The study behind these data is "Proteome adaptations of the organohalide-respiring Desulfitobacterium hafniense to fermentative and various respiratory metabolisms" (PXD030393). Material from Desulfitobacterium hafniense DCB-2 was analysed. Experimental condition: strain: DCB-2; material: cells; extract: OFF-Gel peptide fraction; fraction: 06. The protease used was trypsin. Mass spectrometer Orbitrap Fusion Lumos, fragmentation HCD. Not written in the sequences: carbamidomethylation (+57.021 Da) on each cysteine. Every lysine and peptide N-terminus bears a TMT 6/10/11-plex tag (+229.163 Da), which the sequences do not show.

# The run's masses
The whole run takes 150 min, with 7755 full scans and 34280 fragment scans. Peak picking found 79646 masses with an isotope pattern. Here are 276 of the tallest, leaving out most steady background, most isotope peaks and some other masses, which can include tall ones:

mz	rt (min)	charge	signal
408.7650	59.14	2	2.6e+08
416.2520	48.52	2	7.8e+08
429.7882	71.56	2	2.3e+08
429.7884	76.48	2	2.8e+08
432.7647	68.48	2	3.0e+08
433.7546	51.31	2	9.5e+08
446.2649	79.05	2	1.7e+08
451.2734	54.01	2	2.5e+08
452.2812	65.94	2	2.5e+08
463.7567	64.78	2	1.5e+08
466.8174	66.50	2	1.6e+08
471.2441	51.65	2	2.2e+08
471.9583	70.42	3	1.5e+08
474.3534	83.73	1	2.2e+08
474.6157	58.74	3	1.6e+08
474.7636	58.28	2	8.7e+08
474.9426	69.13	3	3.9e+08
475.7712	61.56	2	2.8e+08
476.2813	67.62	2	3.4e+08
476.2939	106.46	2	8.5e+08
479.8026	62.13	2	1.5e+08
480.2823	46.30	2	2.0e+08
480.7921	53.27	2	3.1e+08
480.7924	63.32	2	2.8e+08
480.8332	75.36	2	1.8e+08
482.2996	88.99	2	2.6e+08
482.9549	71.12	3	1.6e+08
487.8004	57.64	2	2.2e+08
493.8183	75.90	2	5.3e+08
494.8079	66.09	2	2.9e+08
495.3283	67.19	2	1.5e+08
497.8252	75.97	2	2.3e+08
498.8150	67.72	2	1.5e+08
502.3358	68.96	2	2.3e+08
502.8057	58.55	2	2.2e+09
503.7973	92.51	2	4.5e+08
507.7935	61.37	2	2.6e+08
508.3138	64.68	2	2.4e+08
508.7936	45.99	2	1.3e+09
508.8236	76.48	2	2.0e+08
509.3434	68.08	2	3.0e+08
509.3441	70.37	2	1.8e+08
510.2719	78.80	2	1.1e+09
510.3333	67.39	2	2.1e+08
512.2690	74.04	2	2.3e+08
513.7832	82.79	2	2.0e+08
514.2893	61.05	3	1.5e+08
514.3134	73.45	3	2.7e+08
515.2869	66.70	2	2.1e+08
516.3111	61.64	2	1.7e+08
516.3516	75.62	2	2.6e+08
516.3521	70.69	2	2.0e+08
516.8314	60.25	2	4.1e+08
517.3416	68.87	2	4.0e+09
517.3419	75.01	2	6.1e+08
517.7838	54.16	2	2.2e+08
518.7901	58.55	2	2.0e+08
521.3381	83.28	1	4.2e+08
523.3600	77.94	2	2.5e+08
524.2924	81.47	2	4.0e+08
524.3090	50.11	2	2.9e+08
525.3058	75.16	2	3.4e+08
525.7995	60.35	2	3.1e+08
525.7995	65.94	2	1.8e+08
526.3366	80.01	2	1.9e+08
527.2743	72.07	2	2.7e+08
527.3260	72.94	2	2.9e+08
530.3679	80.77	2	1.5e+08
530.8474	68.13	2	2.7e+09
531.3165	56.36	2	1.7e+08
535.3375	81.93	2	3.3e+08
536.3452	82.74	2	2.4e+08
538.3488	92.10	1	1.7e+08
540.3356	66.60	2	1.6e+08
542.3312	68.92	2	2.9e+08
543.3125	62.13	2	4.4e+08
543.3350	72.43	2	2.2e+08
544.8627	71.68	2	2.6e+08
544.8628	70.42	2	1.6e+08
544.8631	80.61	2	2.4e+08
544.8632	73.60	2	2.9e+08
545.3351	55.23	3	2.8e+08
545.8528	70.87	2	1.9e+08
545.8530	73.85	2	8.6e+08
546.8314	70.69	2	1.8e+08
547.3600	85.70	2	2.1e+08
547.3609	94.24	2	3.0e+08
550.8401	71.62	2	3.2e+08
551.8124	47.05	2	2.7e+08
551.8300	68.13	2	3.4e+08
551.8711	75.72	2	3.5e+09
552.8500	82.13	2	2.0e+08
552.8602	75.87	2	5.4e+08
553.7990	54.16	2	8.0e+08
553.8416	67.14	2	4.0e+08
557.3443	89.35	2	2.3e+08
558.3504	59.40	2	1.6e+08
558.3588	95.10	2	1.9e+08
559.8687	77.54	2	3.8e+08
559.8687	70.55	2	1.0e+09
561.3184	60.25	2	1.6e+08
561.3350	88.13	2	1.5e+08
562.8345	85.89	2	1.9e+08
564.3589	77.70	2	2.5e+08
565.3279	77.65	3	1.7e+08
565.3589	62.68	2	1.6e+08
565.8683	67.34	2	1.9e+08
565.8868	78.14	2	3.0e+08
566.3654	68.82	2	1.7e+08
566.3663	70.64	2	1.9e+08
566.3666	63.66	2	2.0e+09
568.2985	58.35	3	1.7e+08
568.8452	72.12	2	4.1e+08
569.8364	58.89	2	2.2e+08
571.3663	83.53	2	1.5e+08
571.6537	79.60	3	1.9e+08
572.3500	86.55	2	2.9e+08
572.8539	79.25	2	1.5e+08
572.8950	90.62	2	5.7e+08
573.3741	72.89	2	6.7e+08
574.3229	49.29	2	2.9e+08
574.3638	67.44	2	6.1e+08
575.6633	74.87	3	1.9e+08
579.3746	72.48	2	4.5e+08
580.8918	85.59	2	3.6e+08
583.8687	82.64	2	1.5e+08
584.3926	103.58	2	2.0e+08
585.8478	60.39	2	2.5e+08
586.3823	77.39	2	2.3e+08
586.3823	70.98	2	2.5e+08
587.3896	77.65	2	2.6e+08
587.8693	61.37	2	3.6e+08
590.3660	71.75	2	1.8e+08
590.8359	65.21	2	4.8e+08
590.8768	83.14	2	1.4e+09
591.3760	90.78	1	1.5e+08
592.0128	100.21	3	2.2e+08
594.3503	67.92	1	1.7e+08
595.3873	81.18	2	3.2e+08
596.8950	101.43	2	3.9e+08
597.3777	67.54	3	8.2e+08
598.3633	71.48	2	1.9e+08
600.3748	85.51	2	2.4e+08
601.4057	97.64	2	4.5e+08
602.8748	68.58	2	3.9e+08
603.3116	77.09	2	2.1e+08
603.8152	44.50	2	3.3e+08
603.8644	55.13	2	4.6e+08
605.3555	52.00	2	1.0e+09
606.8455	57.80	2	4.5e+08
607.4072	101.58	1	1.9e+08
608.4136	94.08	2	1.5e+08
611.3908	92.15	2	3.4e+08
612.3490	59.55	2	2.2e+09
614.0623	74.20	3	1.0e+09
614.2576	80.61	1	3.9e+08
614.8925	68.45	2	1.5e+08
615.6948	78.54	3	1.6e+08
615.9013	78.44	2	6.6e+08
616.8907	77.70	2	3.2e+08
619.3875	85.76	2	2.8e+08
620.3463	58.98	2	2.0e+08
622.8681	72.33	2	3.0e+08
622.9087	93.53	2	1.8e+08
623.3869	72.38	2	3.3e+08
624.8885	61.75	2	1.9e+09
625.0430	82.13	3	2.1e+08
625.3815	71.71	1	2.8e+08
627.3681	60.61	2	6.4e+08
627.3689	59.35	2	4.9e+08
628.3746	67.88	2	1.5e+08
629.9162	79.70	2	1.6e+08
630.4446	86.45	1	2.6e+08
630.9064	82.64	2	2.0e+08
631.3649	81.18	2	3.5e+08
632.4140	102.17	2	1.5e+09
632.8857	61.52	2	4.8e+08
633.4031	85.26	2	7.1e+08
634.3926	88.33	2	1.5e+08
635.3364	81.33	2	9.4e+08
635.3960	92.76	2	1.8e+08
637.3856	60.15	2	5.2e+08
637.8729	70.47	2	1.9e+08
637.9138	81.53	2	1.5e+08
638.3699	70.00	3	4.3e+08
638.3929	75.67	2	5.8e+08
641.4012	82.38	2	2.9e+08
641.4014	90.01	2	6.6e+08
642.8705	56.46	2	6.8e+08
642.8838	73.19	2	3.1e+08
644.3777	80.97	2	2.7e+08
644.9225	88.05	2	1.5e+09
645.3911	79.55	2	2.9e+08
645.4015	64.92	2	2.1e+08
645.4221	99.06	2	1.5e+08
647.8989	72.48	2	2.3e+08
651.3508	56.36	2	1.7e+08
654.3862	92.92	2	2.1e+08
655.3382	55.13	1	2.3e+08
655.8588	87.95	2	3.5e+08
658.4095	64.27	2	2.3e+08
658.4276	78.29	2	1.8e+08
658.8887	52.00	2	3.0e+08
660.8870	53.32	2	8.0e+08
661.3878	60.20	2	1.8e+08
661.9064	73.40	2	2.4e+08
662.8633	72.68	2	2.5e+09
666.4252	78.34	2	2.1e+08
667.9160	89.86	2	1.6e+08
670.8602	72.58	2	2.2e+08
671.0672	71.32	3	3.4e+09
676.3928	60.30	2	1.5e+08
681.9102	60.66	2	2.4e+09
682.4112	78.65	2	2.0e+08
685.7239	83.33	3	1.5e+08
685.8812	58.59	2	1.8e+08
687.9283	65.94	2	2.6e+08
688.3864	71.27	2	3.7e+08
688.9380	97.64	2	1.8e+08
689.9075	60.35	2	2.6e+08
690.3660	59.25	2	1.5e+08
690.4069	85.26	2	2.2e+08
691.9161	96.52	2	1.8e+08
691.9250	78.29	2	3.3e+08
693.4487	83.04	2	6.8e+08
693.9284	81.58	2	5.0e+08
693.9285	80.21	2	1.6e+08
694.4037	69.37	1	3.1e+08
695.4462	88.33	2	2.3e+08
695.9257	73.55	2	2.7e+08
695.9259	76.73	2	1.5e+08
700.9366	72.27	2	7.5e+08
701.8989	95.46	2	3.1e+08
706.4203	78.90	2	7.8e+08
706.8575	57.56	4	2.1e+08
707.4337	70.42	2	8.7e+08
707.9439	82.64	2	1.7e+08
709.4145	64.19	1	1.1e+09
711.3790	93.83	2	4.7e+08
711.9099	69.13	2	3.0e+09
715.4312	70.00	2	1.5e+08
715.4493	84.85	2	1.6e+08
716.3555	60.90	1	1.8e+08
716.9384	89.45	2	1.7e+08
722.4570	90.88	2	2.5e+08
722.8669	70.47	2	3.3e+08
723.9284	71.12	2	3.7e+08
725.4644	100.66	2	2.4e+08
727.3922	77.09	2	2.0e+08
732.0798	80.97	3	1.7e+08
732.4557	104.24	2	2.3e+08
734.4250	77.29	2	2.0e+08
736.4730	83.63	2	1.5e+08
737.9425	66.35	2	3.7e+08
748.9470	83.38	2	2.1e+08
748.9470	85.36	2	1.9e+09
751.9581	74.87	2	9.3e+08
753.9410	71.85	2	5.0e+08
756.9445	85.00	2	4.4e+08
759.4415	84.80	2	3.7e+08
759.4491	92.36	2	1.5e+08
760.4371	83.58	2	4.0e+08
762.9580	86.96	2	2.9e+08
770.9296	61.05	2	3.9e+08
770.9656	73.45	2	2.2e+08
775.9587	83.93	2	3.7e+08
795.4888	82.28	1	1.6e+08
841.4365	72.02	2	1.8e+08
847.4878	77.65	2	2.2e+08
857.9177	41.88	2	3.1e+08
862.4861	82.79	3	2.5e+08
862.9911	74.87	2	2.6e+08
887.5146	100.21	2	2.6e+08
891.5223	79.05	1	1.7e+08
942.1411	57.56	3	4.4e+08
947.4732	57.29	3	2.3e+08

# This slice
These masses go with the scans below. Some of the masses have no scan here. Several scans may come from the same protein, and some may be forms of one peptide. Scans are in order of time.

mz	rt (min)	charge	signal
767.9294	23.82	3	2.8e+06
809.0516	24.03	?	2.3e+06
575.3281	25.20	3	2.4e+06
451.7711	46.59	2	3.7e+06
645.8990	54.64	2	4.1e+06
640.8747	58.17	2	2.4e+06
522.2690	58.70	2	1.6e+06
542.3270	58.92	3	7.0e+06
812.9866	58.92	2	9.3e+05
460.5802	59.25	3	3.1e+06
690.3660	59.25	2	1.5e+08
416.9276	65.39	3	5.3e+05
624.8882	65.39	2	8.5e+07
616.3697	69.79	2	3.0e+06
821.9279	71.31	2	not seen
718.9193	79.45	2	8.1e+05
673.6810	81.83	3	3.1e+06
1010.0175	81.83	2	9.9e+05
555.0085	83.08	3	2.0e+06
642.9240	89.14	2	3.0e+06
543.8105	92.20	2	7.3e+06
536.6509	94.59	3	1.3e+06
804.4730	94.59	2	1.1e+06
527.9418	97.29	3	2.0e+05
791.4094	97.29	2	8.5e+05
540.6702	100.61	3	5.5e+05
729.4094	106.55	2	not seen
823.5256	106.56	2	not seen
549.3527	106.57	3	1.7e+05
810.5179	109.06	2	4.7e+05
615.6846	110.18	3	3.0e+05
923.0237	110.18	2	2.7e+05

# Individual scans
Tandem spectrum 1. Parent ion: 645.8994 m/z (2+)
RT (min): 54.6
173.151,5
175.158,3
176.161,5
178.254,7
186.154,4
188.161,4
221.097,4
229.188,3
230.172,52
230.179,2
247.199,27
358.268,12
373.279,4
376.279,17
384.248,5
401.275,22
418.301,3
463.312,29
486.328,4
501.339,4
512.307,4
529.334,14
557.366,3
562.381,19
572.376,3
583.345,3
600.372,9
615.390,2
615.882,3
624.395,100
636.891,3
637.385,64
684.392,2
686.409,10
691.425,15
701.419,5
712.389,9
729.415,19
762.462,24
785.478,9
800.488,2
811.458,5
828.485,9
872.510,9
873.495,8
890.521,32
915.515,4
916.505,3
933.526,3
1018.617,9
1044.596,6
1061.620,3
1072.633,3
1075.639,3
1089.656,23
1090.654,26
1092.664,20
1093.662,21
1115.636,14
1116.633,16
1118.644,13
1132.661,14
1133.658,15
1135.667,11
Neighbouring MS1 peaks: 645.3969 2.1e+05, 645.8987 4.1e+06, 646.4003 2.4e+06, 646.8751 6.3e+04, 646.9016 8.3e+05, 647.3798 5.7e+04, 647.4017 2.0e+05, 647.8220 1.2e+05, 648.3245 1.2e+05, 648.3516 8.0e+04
Match: unassigned

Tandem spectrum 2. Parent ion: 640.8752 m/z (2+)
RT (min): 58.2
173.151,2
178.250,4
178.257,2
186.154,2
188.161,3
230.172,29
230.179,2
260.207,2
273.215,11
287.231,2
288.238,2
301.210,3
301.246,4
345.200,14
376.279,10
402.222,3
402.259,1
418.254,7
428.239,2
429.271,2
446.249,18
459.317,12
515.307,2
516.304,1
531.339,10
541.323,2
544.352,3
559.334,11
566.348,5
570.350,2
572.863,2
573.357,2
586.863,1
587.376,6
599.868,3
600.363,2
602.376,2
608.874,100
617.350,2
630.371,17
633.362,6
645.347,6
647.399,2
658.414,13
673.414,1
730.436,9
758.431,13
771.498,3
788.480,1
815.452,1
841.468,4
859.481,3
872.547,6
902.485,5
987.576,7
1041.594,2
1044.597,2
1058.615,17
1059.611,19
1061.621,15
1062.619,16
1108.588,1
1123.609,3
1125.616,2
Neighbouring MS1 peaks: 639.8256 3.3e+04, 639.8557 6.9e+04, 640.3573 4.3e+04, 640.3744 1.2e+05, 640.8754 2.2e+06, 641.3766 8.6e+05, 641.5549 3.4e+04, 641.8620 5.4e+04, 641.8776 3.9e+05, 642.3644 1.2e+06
Match: DTIAQM(ox)K
Est. probability: 0.99
Protein: D-isomer specific 2-hydroxyacid dehydrogenase NAD-binding (Dhaf_2079, B8FRX8)
Identified fragments: y1 +K 376.279, y5 2+ 418.254, b1 +D 345.200, b2 +T 446.249, b3 +I 559.334, b4 +A 630.371, b5 +Q 758.431, y2-CH4SO 459.317, y3-CH4SO 587.376, y3-H2O 633.362, y4-CH4SO 658.414, y5-CH4SO 771.498, y6-CH4SO 872.547, b2-H2O 428.239, b3-H2O 541.323, b6-CH4SO 841.468, a3 531.339, a4 602.376, a5 730.436, parent-CH4SO 2+ 608.874, tag ion 230.172

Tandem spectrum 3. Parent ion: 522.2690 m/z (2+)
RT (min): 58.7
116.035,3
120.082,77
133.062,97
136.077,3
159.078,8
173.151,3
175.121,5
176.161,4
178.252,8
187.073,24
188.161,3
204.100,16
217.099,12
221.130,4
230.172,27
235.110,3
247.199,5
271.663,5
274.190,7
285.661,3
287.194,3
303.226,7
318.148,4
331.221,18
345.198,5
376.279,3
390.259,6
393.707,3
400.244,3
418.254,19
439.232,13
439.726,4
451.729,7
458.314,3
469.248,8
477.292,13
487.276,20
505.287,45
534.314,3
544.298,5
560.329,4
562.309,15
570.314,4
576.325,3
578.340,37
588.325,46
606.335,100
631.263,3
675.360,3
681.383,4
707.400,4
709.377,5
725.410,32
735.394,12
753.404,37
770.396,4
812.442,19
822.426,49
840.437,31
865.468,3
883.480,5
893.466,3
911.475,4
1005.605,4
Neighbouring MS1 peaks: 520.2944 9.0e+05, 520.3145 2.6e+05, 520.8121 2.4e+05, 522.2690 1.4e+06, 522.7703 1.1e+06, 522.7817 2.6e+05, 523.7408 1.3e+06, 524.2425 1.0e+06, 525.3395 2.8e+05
Match: TSSTFSAN
Est. probability: 0.99
Protein: Polymer-forming cytoskeletal protein (Dhaf_4436, B8FVN9)
Identified fragments: y1 +N 133.062, y2 +A 204.100, b1 +T 331.221, b2 +S 418.254, b3 +S 505.287, b4 +T 606.335, b5 +F 753.404, b6 +S 840.437, b7 +A 911.475, y1-NH3 116.035, y2-NH3 187.073, b2-H2O 400.244, b3-H2O 487.276, b4-H2O 588.325, b5-H2O 735.394, b6-H2O 822.426, b7-H2O 893.466, a1 303.226, a2 390.259, a3 477.292, a4 578.340, a5 725.410, a6 812.442, a7 883.480, int. SA 159.078, int. FS-H2O 217.099, int. FS 235.110, F immonium 120.082, tag ion 230.172

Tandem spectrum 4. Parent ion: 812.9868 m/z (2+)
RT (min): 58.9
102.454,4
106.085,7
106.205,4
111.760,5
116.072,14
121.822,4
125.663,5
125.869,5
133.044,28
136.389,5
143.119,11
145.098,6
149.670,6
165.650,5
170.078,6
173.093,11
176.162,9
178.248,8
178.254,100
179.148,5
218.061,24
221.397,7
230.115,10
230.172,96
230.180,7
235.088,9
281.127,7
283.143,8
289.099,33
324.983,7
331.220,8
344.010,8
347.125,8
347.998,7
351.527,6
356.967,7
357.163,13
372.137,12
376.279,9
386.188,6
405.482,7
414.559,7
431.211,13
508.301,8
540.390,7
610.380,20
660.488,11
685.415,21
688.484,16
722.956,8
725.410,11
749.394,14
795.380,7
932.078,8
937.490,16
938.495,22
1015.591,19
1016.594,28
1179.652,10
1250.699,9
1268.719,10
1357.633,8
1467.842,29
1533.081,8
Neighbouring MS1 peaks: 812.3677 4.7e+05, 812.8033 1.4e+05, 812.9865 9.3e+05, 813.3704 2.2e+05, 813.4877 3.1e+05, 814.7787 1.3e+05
Match: TKPDDYAK
Est. probability: 0.90
Protein: L-seryl-tRNA(Sec) selenium transferase (selA, B8FUK2)
Identified fragments: y1 +K 376.279, y3 +YA 610.380, y4 +D 725.410, y6 +PD 937.490, b1 +T 331.220, b2 +K 688.484, b5 +PDD 1015.591, b5 2+ 508.301, a2 660.488, tag ion 230.172

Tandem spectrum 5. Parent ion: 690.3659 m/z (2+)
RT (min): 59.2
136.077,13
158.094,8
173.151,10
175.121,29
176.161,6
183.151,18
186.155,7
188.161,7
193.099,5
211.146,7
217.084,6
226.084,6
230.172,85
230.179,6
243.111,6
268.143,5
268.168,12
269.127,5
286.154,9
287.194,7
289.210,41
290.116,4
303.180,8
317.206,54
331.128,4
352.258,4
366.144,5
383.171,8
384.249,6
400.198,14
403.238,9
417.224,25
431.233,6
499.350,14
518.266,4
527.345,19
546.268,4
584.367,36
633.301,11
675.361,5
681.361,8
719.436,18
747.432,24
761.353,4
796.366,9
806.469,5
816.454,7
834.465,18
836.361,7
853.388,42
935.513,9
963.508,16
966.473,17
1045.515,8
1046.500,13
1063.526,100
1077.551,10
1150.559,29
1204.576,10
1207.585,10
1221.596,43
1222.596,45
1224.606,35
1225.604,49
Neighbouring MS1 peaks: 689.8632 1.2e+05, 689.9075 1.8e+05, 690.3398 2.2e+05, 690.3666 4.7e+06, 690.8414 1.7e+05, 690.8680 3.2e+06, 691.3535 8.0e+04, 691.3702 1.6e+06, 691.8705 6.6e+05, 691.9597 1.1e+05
Match: SPIGYSENQR
Est. probability: 0.99
Protein: Large ribosomal subunit protein uL30 (rpmD, B8G1Y4)
Identified fragments: y1 +R 175.121, y2 +Q 303.180, y3 +N 417.224, y4 +E 546.268, y5 +S 633.301, y6 +Y 796.366, y7 +G 853.388, y8 +I 966.473, y9 +P 1063.526, b1 +S 317.206, b3 +PI 527.345, b4 +G 584.367, b5 +Y 747.432, b6 +S 834.465, b7 +E 963.508, b8 +N 1077.551, y1-NH3 158.094, y2-NH3 286.154, y3-NH3 400.198, y7-NH3 836.361, y9-H2O 1045.515, y9-NH3 1046.500, b6-H2O 816.454, a1 289.210, a3 499.350, a5 719.436, a6 806.469, a7 935.513, parent-H2O 2+ 681.361, int. PI-CO 183.151, int. PI 211.146, int. SE 217.084, int. NQ 243.111, int. PIG 268.168, int. SEN 331.128, int. PIGY 431.233, int. PIGYS 518.266, Y immonium 136.077, tag ion 230.172

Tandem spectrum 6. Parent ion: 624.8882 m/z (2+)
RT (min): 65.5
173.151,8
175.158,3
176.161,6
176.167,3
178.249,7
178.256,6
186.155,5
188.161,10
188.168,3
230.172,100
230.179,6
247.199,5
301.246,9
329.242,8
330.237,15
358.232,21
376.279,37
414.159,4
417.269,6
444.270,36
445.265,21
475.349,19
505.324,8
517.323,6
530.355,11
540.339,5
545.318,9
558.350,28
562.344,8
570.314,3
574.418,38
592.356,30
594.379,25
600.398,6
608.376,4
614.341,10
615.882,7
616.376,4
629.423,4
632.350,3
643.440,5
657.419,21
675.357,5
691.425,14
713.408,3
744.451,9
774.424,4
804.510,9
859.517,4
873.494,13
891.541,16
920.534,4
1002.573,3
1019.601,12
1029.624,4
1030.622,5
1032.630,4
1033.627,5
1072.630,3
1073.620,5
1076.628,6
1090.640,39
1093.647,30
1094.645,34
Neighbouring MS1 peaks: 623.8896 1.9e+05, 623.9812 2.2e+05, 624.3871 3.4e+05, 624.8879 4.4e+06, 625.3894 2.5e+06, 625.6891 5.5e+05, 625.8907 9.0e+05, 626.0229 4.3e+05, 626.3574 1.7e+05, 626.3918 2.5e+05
Match: QSLVSEK
Est. probability: 0.99
Protein: Trigger factor 1 (tig1, Q24SJ8)
Identified fragments: y1 +K 376.279, y2 +E 505.324, y3 +S 592.356, y4 +V 691.425, y5 +L 804.510, y6 +S 891.541, b1 +Q 358.232, b2 +S 445.265, b3 +L 558.350, b4 +V 657.419, b5 +S 744.451, b6 +E 873.494, b3-H2O 540.339, a1 330.237, a2 417.269, a3 530.355, a4 629.423, parent-H2O 2+ 615.882, parent-NH3 2+ 616.376, tag ion 230.172

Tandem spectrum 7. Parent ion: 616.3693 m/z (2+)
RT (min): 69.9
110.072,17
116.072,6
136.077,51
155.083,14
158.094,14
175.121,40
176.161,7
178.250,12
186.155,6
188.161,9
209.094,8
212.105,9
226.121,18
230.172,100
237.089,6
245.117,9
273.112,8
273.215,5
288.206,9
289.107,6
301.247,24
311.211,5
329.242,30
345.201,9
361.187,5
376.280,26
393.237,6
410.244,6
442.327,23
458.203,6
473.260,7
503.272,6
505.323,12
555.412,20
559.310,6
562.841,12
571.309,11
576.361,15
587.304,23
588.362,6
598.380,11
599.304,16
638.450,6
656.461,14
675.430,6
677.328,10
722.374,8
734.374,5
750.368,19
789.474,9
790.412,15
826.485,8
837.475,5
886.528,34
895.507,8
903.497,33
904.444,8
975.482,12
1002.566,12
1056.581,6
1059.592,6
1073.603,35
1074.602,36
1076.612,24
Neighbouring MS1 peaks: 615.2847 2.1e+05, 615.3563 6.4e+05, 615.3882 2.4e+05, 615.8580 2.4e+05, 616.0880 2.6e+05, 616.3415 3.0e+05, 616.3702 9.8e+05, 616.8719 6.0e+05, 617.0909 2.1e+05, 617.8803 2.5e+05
Match: VILTTNGER
Est. probability: 0.99
Protein: ATPase associated with various cellular activities AAA_5 (Dhaf_4082, B8FT75)
Identified fragments: y1 +R 175.121, y3 +GE 361.187, y6 +TTN 677.328, y7 +L 790.412, y8 +I 903.497, b1 +V 329.242, b2 +I 442.327, b3 +L 555.412, b4 +T 656.461, y1-NH3 158.094, y4-NH3 458.203, b4-H2O 638.450, a1 301.247, tag ion 230.172

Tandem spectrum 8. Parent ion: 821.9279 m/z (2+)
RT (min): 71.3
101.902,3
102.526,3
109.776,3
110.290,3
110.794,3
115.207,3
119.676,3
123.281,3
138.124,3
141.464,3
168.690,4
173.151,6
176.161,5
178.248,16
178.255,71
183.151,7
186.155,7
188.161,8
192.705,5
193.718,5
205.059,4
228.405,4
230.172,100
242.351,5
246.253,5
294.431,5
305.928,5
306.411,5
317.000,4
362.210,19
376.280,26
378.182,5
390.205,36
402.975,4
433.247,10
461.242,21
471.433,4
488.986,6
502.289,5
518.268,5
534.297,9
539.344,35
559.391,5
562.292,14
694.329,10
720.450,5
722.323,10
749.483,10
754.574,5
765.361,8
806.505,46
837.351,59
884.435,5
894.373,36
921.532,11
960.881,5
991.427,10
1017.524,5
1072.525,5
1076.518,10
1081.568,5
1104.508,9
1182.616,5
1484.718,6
Match: CATCDGPLYK
Est. probability: 0.99
Protein: Thioredoxin-disulfide reductase (Dhaf_2475, B8FU89)
Identified fragments: y1 +K 376.280, y2 +Y 539.344, y4 +PL 749.483, y5 +G 806.505, y6 +D 921.532, y7 +C 1081.568, y8 +T 1182.616, b1 +C 390.205, b2 +A 461.242, b3 +T 562.292, b4 +C 722.323, b5 +D 837.351, b6 +G 894.373, b7 +P 991.427, b8 +L 1104.508, a1 362.210, a2 433.247, a3 534.297, a4 694.329, a8 1076.518, tag ion 230.172

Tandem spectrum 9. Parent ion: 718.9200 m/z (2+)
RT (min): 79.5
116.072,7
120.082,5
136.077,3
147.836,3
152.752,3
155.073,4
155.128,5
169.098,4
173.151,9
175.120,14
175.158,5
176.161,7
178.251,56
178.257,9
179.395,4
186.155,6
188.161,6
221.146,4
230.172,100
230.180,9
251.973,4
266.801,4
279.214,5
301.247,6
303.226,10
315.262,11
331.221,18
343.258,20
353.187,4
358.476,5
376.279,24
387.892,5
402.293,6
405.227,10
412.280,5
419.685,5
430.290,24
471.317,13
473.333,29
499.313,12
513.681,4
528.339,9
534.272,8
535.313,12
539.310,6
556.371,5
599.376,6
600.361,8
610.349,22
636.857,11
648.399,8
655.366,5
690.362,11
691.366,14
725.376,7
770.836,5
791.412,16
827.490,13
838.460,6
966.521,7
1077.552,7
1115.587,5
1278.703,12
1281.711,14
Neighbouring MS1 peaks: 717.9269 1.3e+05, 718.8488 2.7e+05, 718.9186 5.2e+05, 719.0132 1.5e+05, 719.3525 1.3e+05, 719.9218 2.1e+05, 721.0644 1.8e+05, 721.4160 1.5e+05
Match: LQGALDAM(diox)K
Est. probability: 0.90
Protein: Extracellular solute-binding protein family 3 (Dhaf_4550, B8FWQ3)
Identified fragments: y1 +K 376.279, y2 +M(diox) 539.310, y3 +A 610.349, y4 +D 725.376, y5 +L 838.460, y7 +GA 966.521, b1 +L 343.258, b2 +Q 471.317, b3 +G 528.339, b4 +A 599.376, b6 +LD 827.490, y8-NH3 1077.552, a1 315.262, tag ion 230.172

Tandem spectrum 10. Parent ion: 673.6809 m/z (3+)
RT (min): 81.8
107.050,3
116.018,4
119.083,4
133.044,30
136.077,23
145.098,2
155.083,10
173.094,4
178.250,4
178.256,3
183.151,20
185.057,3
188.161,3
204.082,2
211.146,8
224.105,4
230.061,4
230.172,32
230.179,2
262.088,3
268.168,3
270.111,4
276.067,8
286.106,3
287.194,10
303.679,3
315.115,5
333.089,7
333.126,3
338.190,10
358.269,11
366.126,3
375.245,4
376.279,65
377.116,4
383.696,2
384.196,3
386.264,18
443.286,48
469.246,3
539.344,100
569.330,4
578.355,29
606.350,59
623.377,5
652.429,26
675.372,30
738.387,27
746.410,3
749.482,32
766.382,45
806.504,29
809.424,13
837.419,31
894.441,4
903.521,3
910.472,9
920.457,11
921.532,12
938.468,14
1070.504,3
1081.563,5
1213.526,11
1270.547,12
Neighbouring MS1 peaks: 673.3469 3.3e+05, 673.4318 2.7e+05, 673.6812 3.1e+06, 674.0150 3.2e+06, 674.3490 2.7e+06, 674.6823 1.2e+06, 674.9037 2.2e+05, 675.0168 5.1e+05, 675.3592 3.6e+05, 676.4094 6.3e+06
Against scan 8, the neutral mass is about 376.18 Da heavier. The peaks in common include that scan's y1, y2, y4, y5, y6 and y7. Moved by the same mass: that scan's b1 to 766.382 (b5 here), b2 to 837.419 (b6 here), b3 to 938.468 (b7 here), b5 to 1213.526 (b9 here), b6 to 1270.547 (b10 here).
Match: GVGYCATCDGPLYK
Est. probability: 0.99
Protein: Thioredoxin-disulfide reductase (Dhaf_2475, B8FU89)
Identified fragments: y1 +K 376.279, y2 +Y 539.344, y3 +L 652.429, y4 +P 749.482, y4 2+ 375.245, y5 +G 806.504, y6 +D 921.532, y7 +C 1081.563, b1 +G 287.194, b2 +V 386.264, b3 +G 443.286, b4 +Y 606.350, b5 +C 766.382, b6 +A 837.419, b7 +T 938.468, b9 +CD 1213.526, b10 +G 1270.547, y6-H2O 903.521, b7-H2O 920.457, a2 358.269, a4 578.355, a5 738.387, a6 809.424, a7 910.472, int. AT-CO 145.098, int. GP 155.083, int. AT 173.094, int. PL-CO 183.151, int. PL 211.146, int. TC 262.088, int. GPL 268.168, int. DGP 270.111, int. CD 276.067, int. CAT-H2O 315.115, int. CDG 333.089, int. CAT 333.126, int. TCD 377.116, C(cam) immonium 133.044, Y immonium 136.077, tag ion 230.172

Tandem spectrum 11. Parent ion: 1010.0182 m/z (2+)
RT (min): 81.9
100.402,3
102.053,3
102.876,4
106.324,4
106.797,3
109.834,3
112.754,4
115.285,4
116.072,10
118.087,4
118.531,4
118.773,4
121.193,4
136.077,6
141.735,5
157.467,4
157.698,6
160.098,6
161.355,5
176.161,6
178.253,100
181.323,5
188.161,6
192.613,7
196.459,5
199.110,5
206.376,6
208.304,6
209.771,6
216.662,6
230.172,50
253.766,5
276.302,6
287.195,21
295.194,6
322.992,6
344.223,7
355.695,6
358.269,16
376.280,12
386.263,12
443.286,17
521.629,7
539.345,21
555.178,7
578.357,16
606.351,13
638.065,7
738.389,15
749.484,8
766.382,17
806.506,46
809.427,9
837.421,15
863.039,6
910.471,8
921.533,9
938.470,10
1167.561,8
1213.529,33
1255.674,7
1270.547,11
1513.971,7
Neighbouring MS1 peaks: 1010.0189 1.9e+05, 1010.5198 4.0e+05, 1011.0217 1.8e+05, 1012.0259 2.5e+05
Same neutral mass as scan 10, in a different charge state and at about the same time. The peaks in common include that scan's b7, b9, b10, y1, y2, y4, y5 and y6.
Match: GVGYCATCDGPLYK
Est. probability: 0.99
Protein: Thioredoxin-disulfide reductase (Dhaf_2475, B8FU89)
Identified fragments: y1 +K 376.280, y2 +Y 539.345, y4 +PL 749.484, y5 +G 806.506, y6 +D 921.533, b1 +G 287.195, b2 +V 386.263, b3 +G 443.286, b4 +Y 606.351, b5 +C 766.382, b6 +A 837.421, b7 +T 938.470, b9 +CD 1213.529, b10 +G 1270.547, a2 358.269, a4 578.357, a5 738.389, a6 809.427, a7 910.471, Y immonium 136.077, tag ion 230.172

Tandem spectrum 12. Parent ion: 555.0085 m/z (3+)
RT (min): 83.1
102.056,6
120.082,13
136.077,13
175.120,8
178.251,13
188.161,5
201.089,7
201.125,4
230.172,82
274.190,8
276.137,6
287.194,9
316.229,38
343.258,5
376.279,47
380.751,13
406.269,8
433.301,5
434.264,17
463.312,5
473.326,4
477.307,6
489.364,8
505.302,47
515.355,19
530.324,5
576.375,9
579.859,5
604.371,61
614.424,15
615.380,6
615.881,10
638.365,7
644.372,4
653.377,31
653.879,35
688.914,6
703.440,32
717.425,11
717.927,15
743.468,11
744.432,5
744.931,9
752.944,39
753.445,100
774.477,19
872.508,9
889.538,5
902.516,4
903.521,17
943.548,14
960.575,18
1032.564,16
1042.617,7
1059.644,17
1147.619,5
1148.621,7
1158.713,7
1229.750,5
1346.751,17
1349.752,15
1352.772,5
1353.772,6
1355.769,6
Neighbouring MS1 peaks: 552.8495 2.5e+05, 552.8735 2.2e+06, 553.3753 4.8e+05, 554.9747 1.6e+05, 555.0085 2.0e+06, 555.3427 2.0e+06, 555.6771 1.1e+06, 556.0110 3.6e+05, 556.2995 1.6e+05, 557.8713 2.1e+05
Match: GFAVVAEEVRK
Est. probability: 0.99
Protein: Methyl-accepting chemotaxis sensory transducer (Dhaf_2112, B8FS10)
Identified fragments: y1 +K 376.279, y3 2+ +VR 316.229, y4 2+ +E 380.751, y5 +E 889.538, y6 +A 960.575, y7 +V 1059.644, y7 2+ 530.324, y8 +V 1158.713, y8 2+ 579.859, y9 +A 1229.750, y9 2+ 615.380, y10 2+ +F 688.914, b1 +G 287.194, b2 +F 434.264, b3 +A 505.302, b4 +V 604.371, b5 +V 703.440, b6 +A 774.477, b7 +E 903.521, b8 +E 1032.564, b10 2+ +VR 644.372, y2-NH3 515.355, y3-NH3 614.424, y4-NH3 743.468, y5-NH3 872.508, y6-NH3 943.548, y7-NH3 1042.617, a2 406.269, a3 477.307, a4 576.375, int. AE 201.089, E immonium 102.056, F immonium 120.082, tag ion 230.172

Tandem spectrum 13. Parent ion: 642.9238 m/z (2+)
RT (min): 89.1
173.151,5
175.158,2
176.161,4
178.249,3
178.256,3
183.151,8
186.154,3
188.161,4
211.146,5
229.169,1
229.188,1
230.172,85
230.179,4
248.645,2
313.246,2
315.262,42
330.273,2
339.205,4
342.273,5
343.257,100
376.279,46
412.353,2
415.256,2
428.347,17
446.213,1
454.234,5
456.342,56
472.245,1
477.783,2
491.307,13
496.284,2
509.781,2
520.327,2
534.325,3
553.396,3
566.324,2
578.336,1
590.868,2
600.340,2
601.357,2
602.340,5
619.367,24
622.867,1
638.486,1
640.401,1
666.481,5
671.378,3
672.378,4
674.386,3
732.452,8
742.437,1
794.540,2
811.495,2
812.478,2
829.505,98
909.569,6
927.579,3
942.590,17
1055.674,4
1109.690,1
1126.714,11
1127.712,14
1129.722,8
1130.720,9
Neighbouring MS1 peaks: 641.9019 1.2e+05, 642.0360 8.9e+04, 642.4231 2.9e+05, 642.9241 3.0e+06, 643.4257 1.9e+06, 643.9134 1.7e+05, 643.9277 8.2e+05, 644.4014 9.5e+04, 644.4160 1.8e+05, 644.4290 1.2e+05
Match: LIPIQDK
Est. probability: 0.99
Protein: Extracellular solute-binding protein family 1 (Dhaf_4723, B8FYW6)
Identified fragments: y1 +K 376.279, y2 +D 491.307, y3 +Q 619.367, y4 +I 732.452, y5 +P 829.505, y5 2+ 415.256, y6 +I 942.590, b1 +L 343.257, b2 +I 456.342, b3 +P 553.396, b4 +I 666.481, b5 +Q 794.540, b6 +D 909.569, y3-H2O 601.357, y3-NH3 602.340, y5-H2O 811.495, y5-NH3 812.478, a1 315.262, a2 428.347, a4 638.486, int. IP-CO 183.151, int. IP 211.146, int. PIQ 339.205, int. PIQD 454.234, tag ion 230.172

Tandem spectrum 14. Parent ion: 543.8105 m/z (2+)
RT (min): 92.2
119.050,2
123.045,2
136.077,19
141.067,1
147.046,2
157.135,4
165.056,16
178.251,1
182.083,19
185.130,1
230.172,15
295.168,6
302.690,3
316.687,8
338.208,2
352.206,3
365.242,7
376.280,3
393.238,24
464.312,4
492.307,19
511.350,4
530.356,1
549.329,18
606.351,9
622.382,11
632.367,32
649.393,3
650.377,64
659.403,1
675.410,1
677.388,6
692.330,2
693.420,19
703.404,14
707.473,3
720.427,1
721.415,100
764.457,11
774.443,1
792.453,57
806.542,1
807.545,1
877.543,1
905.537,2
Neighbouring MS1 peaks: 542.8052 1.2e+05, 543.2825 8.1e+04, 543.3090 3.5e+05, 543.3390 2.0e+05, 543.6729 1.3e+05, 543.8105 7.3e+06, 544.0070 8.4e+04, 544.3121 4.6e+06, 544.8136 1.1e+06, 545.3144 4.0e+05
Match: YVGTAALY
Est. probability: 0.99
Protein: Trigger factor 1 (tig1, Q24SJ8)
Identified fragments: y1 +Y 182.083, y2 +L 295.168, b1 +Y 393.238, b2 +V 492.307, b3 +G 549.329, b4 +T 650.377, b5 +A 721.415, b6 +A 792.453, b7 +L 905.537, b4-H2O 632.367, b5-H2O 703.404, b6-H2O 774.443, a1 365.242, a2 464.312, a4 622.382, a5 693.420, a6 764.457, a7 877.543, int. AL-CO 157.135, int. AL 185.130, Y immonium 136.077, tag ion 230.172

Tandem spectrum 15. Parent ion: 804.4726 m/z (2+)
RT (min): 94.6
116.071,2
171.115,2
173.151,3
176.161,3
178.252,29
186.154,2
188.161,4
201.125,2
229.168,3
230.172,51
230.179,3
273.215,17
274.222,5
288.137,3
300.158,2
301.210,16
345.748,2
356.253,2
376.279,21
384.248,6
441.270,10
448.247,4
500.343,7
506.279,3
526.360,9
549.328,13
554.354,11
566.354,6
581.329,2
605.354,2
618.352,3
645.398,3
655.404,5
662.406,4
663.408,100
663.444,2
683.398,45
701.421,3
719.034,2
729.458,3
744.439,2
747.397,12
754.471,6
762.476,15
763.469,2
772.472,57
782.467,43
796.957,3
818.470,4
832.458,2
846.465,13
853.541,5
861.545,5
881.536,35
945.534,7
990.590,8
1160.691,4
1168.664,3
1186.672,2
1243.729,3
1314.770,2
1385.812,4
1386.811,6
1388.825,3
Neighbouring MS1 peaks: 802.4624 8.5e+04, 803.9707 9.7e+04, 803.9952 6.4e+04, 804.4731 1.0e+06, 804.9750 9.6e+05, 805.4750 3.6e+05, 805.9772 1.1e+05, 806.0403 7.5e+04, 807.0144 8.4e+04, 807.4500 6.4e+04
Match: AM(ox)GIEVVPW(kyn)K
Est. probability: 0.90
Protein: Thioredoxin-disulfide reductase (Dhaf_2475, B8FU89)
Identified fragments: y1 +K 376.279, y2 +W(kyn) 566.354, y3 +P 663.408, y4 +V 762.476, y5 +V 861.545, y6 +E 990.590, y8 +GI 1160.691, b1 +A 301.210, b2 +M(ox) 448.247, b4 +GI 618.352, b5 +E 747.397, b6 +V 846.465, b7 +V 945.534, y2-NH3 549.328, y3-H2O 645.398, y9-CH4SO 1243.729, b2-CH4SO 384.248, b3-CH4SO 441.270, b4-CH4SO 554.354, b5-CH4SO 683.398, b6-CH4SO 782.467, b7-CH4SO 881.536, b9-CH4SO 1168.664, a1 273.215, a6 818.470, parent-CH4SO 2+ 772.472, int. GIE 300.158, tag ion 230.172

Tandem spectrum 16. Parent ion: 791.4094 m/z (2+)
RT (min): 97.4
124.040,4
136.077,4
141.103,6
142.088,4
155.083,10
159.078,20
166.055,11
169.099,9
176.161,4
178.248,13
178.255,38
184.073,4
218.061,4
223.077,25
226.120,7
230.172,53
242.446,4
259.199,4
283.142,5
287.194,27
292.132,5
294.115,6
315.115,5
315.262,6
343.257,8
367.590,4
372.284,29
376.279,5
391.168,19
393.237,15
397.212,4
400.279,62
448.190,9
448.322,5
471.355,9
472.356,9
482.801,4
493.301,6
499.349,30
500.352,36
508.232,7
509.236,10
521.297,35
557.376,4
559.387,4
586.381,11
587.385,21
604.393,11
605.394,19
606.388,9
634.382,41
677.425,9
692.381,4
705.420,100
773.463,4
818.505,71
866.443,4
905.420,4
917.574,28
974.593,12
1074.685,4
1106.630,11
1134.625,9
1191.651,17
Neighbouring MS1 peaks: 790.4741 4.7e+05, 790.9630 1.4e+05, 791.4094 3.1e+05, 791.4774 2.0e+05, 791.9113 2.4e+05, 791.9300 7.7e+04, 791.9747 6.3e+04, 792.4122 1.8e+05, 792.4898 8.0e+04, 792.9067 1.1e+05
Match: YQLAIVGCGPAGM(ox)
Est. probability: 0.99
Protein: Thioredoxin-disulfide reductase (Dhaf_2475, B8FU89)
Identified fragments: y1 +M(ox) 166.055, y2 +G 223.077, y3 +A 294.115, y4 +P 391.168, y5 +G 448.190, b1 +Y 393.237, b2 +Q 521.297, b3 +L 634.382, b4 +A 705.420, b5 +I 818.505, b6 +V 917.574, b7 +G 974.593, b8 +C 1134.625, b9 +G 1191.651, y2-CH4SO 159.078, a2 493.301, a3 606.388, a4 677.425, a8 1106.630, int. PA-CO 141.103, int. GP 155.083, int. PA 169.099, int. GC 218.061, int. GPA 226.120, int. GPAG 283.142, int. CGP 315.115, Y immonium 136.077, tag ion 230.172

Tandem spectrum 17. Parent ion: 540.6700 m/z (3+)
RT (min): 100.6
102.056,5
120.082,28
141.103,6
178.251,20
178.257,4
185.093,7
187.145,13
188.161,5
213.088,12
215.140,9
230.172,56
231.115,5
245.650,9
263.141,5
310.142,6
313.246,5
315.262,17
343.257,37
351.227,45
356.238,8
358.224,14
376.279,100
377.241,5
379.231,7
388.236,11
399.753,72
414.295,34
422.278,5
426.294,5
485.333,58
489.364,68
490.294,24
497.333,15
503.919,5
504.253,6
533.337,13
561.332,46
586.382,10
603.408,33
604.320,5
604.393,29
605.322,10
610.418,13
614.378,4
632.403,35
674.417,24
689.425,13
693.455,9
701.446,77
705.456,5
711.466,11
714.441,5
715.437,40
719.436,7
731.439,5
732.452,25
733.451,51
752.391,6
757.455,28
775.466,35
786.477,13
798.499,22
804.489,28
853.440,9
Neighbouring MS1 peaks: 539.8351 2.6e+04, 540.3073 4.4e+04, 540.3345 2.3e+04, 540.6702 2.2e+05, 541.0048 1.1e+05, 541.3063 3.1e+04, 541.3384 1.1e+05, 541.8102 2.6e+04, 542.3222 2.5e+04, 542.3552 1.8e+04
Match: IM(ox)ALTIENLK
Est. probability: 0.99
Protein: D-isomer specific 2-hydroxyacid dehydrogenase NAD-binding (Dhaf_2079, B8FRX8)
Identified fragments: y1 +K 376.279, y2 +L 489.364, y3 +N 603.408, y4 +E 732.452, b1 +I 343.257, b2 +M(ox) 490.294, b3 +A 561.332, b4 +L 674.417, b5 +T 775.466, y3-NH3 586.382, y4-H2O 714.441, b2-CH4SO 426.294, b3-CH4SO 497.333, b4-CH4SO 610.418, b5-CH4SO 711.466, b5-H2O 757.455, a1 315.262, a3 533.337, E immonium 102.056, tag ion 230.172

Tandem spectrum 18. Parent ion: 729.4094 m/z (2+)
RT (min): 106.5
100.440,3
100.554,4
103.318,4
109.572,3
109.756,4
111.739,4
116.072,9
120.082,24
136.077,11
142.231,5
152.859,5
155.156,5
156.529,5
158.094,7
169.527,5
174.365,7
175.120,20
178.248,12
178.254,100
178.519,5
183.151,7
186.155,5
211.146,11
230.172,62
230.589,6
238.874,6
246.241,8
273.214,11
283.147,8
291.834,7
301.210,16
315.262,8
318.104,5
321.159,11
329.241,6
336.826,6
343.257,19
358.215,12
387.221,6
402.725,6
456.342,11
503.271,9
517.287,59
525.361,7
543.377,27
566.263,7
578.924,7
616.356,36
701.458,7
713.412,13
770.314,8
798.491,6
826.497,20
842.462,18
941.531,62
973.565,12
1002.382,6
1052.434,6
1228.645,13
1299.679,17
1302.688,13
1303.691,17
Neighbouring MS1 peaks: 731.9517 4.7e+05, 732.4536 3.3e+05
Match: ATDVPLFFYR
Est. probability: 0.99
Protein: Extracellular solute-binding protein family 1 (Dhaf_4723, B8FYW6)
Identified fragments: y1 +R 175.120, y6 842.462, y7 +V 941.531, b1 +A 301.210, b3 +TD 517.287, b4 +V 616.356, b5 +P 713.412, b6 +L 826.497, b7 +F 973.565, y1-NH3 158.094, y2-NH3 321.159, a1 273.214, int. PLF 358.215, F immonium 120.082, Y immonium 136.077, tag ion 230.172

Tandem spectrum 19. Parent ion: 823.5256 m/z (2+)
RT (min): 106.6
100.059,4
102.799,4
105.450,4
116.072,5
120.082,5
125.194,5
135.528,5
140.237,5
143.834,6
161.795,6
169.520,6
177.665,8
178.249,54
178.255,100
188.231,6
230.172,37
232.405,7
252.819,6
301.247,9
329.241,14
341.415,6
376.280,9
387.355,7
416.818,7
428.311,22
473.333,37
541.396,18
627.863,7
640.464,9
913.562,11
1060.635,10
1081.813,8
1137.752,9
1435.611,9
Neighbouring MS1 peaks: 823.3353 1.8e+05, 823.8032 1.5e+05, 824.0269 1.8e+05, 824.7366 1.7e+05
Match: VVLVSGEFIPK
Est. probability: 0.99
Protein: 2-succinylbenzoate--CoA ligase (menE, B8FTZ1)
Identified fragments: y1 +K 376.280, y2 +P 473.333, b1 +V 329.241, b2 +V 428.311, b3 +L 541.396, b4 +V 640.464, b7 +SGE 913.562, b8 +F 1060.635, a1 301.247, F immonium 120.082, tag ion 230.172

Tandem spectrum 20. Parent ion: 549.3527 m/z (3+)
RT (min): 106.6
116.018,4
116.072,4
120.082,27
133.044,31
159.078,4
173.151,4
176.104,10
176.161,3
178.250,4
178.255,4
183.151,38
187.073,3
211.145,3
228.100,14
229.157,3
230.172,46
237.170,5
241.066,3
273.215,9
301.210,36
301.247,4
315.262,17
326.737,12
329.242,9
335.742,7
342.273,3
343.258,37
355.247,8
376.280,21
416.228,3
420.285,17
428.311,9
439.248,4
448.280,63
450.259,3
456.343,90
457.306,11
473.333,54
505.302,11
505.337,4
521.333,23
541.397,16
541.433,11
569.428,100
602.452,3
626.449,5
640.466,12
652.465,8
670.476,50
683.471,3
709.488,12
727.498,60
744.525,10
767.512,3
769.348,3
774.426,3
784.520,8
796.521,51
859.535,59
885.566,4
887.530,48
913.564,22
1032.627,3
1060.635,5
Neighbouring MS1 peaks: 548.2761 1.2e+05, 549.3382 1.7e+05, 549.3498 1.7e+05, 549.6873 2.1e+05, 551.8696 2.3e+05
The same neutral mass as scan 19, in a different charge state and at about the same time. Shared peaks include scan 19's b1, b2, b3, b4, b7, b8, y1 and y2.
Match: VVLVSGEFIPK
Est. probability: 0.99
Protein: 2-succinylbenzoate--CoA ligase (menE, B8FTZ1)
Identified fragments: y1 +K 376.280, y2 +P 473.333, y2 2+ 237.170, b1 +V 329.242, b2 +V 428.311, b3 +L 541.397, b4 +V 640.466, b5 +S 727.498, b6 +G 784.520, b7 +E 913.564, b8 +F 1060.635, b5-H2O 709.488, a1 301.247, a7 885.566, F immonium 120.082, tag ion 230.172

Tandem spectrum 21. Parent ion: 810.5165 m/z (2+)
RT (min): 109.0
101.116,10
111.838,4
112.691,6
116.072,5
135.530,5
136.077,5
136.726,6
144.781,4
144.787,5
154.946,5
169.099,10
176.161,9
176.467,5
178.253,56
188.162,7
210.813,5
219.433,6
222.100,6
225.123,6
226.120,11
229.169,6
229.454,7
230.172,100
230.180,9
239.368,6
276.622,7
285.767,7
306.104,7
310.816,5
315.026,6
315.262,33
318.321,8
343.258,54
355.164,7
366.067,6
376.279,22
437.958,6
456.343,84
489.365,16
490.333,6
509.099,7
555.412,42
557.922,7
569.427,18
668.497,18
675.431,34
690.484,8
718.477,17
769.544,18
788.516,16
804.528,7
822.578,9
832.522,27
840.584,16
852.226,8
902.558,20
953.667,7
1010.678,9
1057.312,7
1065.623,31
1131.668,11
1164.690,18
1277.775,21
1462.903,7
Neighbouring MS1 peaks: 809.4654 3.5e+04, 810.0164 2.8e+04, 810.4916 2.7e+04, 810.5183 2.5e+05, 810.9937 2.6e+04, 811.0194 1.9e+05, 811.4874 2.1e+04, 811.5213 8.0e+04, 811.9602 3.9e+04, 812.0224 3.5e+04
Match: IIVYNLGELK
Est. probability: 0.99
Protein: Cyclic nucleotide-binding protein (Dhaf_0733, B8FW11)
Identified fragments: y1 +K 376.279, y2 +L 489.365, y4 +GE 675.431, y5 +L 788.516, y6 +N 902.558, y7 +Y 1065.623, y8 +V 1164.690, y9 +I 1277.775, b1 +I 343.258, b2 +I 456.343, b3 +V 555.412, b4 +Y 718.477, b5 +N 832.522, b8 +LGE 1131.668, a1 315.262, a4 690.484, a5 804.528, Y immonium 136.077, tag ion 230.172

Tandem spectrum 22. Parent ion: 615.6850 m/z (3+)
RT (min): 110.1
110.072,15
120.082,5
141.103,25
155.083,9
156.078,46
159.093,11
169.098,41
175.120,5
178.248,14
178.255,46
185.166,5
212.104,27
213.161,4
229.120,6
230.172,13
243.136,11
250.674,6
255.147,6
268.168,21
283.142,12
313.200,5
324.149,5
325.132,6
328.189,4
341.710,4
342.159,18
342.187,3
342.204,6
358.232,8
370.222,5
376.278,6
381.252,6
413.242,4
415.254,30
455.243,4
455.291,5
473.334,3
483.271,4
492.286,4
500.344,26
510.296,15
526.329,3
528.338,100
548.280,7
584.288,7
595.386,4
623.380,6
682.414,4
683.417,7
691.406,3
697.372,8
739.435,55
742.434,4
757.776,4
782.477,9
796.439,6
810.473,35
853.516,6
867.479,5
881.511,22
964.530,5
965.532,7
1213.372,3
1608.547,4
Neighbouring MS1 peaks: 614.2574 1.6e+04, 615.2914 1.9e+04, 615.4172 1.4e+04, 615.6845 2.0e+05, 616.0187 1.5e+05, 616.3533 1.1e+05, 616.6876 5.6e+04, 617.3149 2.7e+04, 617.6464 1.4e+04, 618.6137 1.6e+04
Match: QGLPGGAAPAVIELWH
Est. probability: 0.99
Protein: Extracellular solute-binding protein family 1 (Dhaf_4723, B8FYW6)
Identified fragments: y1 +H 156.078, y2 +W 342.159, y3 +L 455.243, y4 +E 584.288, y5 +I 697.372, y6 +V 796.439, y7 +A 867.479, y8 +P 964.530, b1 +Q 358.232, b2 +G 415.254, b3 +L 528.338, b5 +PG 682.414, b6 +G 739.435, b7 +A 810.473, b8 +A 881.511, y2-H2O 324.149, a3 500.344, a7 782.477, a8 853.516, int. AP-CO 141.103, int. PG 155.083, int. AP 169.098, int. VI-CO 185.166, int. PGG 212.104, int. VI 213.161, int. IE 243.136, int. GLP 268.168, int. PGGA 283.142, int. VIE 342.204, int. PAVI 381.252, int. AVIE 413.242, int. VIEL 455.291, int. PAVIE 510.296, int. PAVIEL 623.380, H immonium 110.072, W immonium 159.093, tag ion 230.172, y8 isotope 965.532

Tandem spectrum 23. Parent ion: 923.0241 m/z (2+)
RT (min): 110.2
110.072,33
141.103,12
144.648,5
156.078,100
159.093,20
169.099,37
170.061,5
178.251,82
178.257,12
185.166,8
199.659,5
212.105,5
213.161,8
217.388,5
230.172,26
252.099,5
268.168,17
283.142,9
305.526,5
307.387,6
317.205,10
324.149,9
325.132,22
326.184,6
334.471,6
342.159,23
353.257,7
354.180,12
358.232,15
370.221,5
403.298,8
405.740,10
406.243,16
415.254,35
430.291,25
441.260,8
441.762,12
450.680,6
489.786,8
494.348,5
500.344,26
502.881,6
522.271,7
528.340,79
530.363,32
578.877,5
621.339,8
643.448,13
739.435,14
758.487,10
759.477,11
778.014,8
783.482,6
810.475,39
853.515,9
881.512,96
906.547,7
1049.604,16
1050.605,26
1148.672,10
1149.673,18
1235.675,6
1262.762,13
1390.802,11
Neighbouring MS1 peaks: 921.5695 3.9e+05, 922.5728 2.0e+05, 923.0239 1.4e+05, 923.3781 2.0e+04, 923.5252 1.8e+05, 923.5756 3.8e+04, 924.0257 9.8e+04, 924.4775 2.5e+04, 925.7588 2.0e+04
Same neutral mass as scan 22, in a different charge state and at about the same time. Recurring here: scan 22's b1, b2, b3, b6, b7, b8, y1 and y2.
Match: QGLPGGAAPAVIELWH
Est. probability: 0.99
Protein: Extracellular solute-binding protein family 1 (Dhaf_4723, B8FYW6)
Identified fragments: y1 +H 156.078, y2 +W 342.159, b1 +Q 358.232, b2 +G 415.254, b3 +L 528.340, b6 +PGG 739.435, b7 +A 810.475, b8 +A 881.512, b10 +PA 1049.604, b11 +V 1148.672, b13 +IE 1390.802, y2-H2O 324.149, a3 500.344, a8 853.515, int. AP-CO 141.103, int. AP 169.099, int. VI-CO 185.166, int. PGG 212.105, int. VI 213.161, int. GLP 268.168, int. PGGA 283.142, int. PGGAA 354.180, H immonium 110.072, W immonium 159.093, tag ion 230.172

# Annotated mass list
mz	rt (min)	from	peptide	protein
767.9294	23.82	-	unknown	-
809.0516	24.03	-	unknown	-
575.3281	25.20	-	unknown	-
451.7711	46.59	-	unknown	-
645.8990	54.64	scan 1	unknown	-
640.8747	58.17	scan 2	DTIAQM(ox)K	D-isomer specific 2-hydroxyacid dehydrogenase NAD-binding (B8FRX8)
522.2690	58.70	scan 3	TSSTFSAN	Polymer-forming cytoskeletal protein (B8FVN9)
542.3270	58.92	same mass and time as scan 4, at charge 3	TKPDDYAK	selA
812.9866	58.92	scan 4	TKPDDYAK	selA
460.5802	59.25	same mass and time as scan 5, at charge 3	SPIGYSENQR	rpmD
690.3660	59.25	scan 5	SPIGYSENQR	rpmD
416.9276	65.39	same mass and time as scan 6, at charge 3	QSLVSEK	tig1
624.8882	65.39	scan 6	QSLVSEK	tig1
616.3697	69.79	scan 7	VILTTNGER	ATPase associated with various cellular activities AAA_5 (B8FT75)
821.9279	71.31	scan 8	CATCDGPLYK	Thioredoxin-disulfide reductase (B8FU89)
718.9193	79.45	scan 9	LQGALDAM(diox)K	Extracellular solute-binding protein family 3 (B8FWQ3)
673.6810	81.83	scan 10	GVGYCATCDGPLYK	Thioredoxin-disulfide reductase (B8FU89)
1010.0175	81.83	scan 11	GVGYCATCDGPLYK	Thioredoxin-disulfide reductase (B8FU89)
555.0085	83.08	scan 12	GFAVVAEEVRK	Methyl-accepting chemotaxis sensory transducer (B8FS10)
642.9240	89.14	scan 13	LIPIQDK	Extracellular solute-binding protein family 1 (B8FYW6)
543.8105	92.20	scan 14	YVGTAALY	tig1
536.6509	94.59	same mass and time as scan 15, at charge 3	AM(ox)GIEVVPW(kyn)K	Thioredoxin-disulfide reductase (B8FU89)
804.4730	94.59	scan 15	AM(ox)GIEVVPW(kyn)K	Thioredoxin-disulfide reductase (B8FU89)
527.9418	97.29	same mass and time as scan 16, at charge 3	YQLAIVGCGPAGM(ox)	Thioredoxin-disulfide reductase (B8FU89)
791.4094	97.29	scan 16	YQLAIVGCGPAGM(ox)	Thioredoxin-disulfide reductase (B8FU89)
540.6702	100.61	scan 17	IM(ox)ALTIENLK	D-isomer specific 2-hydroxyacid dehydrogenase NAD-binding (B8FRX8)
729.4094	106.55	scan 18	ATDVPLFFYR	Extracellular solute-binding protein family 1 (B8FYW6)
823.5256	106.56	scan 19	VVLVSGEFIPK	menE
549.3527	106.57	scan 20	VVLVSGEFIPK	menE
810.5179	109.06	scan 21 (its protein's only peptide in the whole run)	IIVYNLGELK	Cyclic nucleotide-binding protein (B8FW11) (rests on one peptide)
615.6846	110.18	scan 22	QGLPGGAAPAVIELWH	Extracellular solute-binding protein family 1 (B8FYW6)
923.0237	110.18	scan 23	QGLPGGAAPAVIELWH	Extracellular solute-binding protein family 1 (B8FYW6)

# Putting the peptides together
- Scans 2 and 17: 2 peptides of D-isomer specific 2-hydroxyacid dehydrogenase NAD-binding (Dhaf_2079, B8FRX8). These scans cover residues 220-226 and 296-305 of its 319 residues.
- Scans 6 and 14: 2 peptides of Trigger factor 1 (tig1, Q24SJ8). These scans cover residues 57-64 and 411-417 of its 426 residues.
- Scans 8, 10, 11, 15 and 16: 4 peptides of Thioredoxin-disulfide reductase (Dhaf_2475, B8FU89). These scans cover residues 11-23, 78-87 and 133-146 of its 293 residues.
- Scans 13, 18, 22 and 23: 3 peptides of Extracellular solute-binding protein family 1 (Dhaf_4723, B8FYW6). These scans cover residues 34-49, 147-156 and 360-366 of its 395 residues.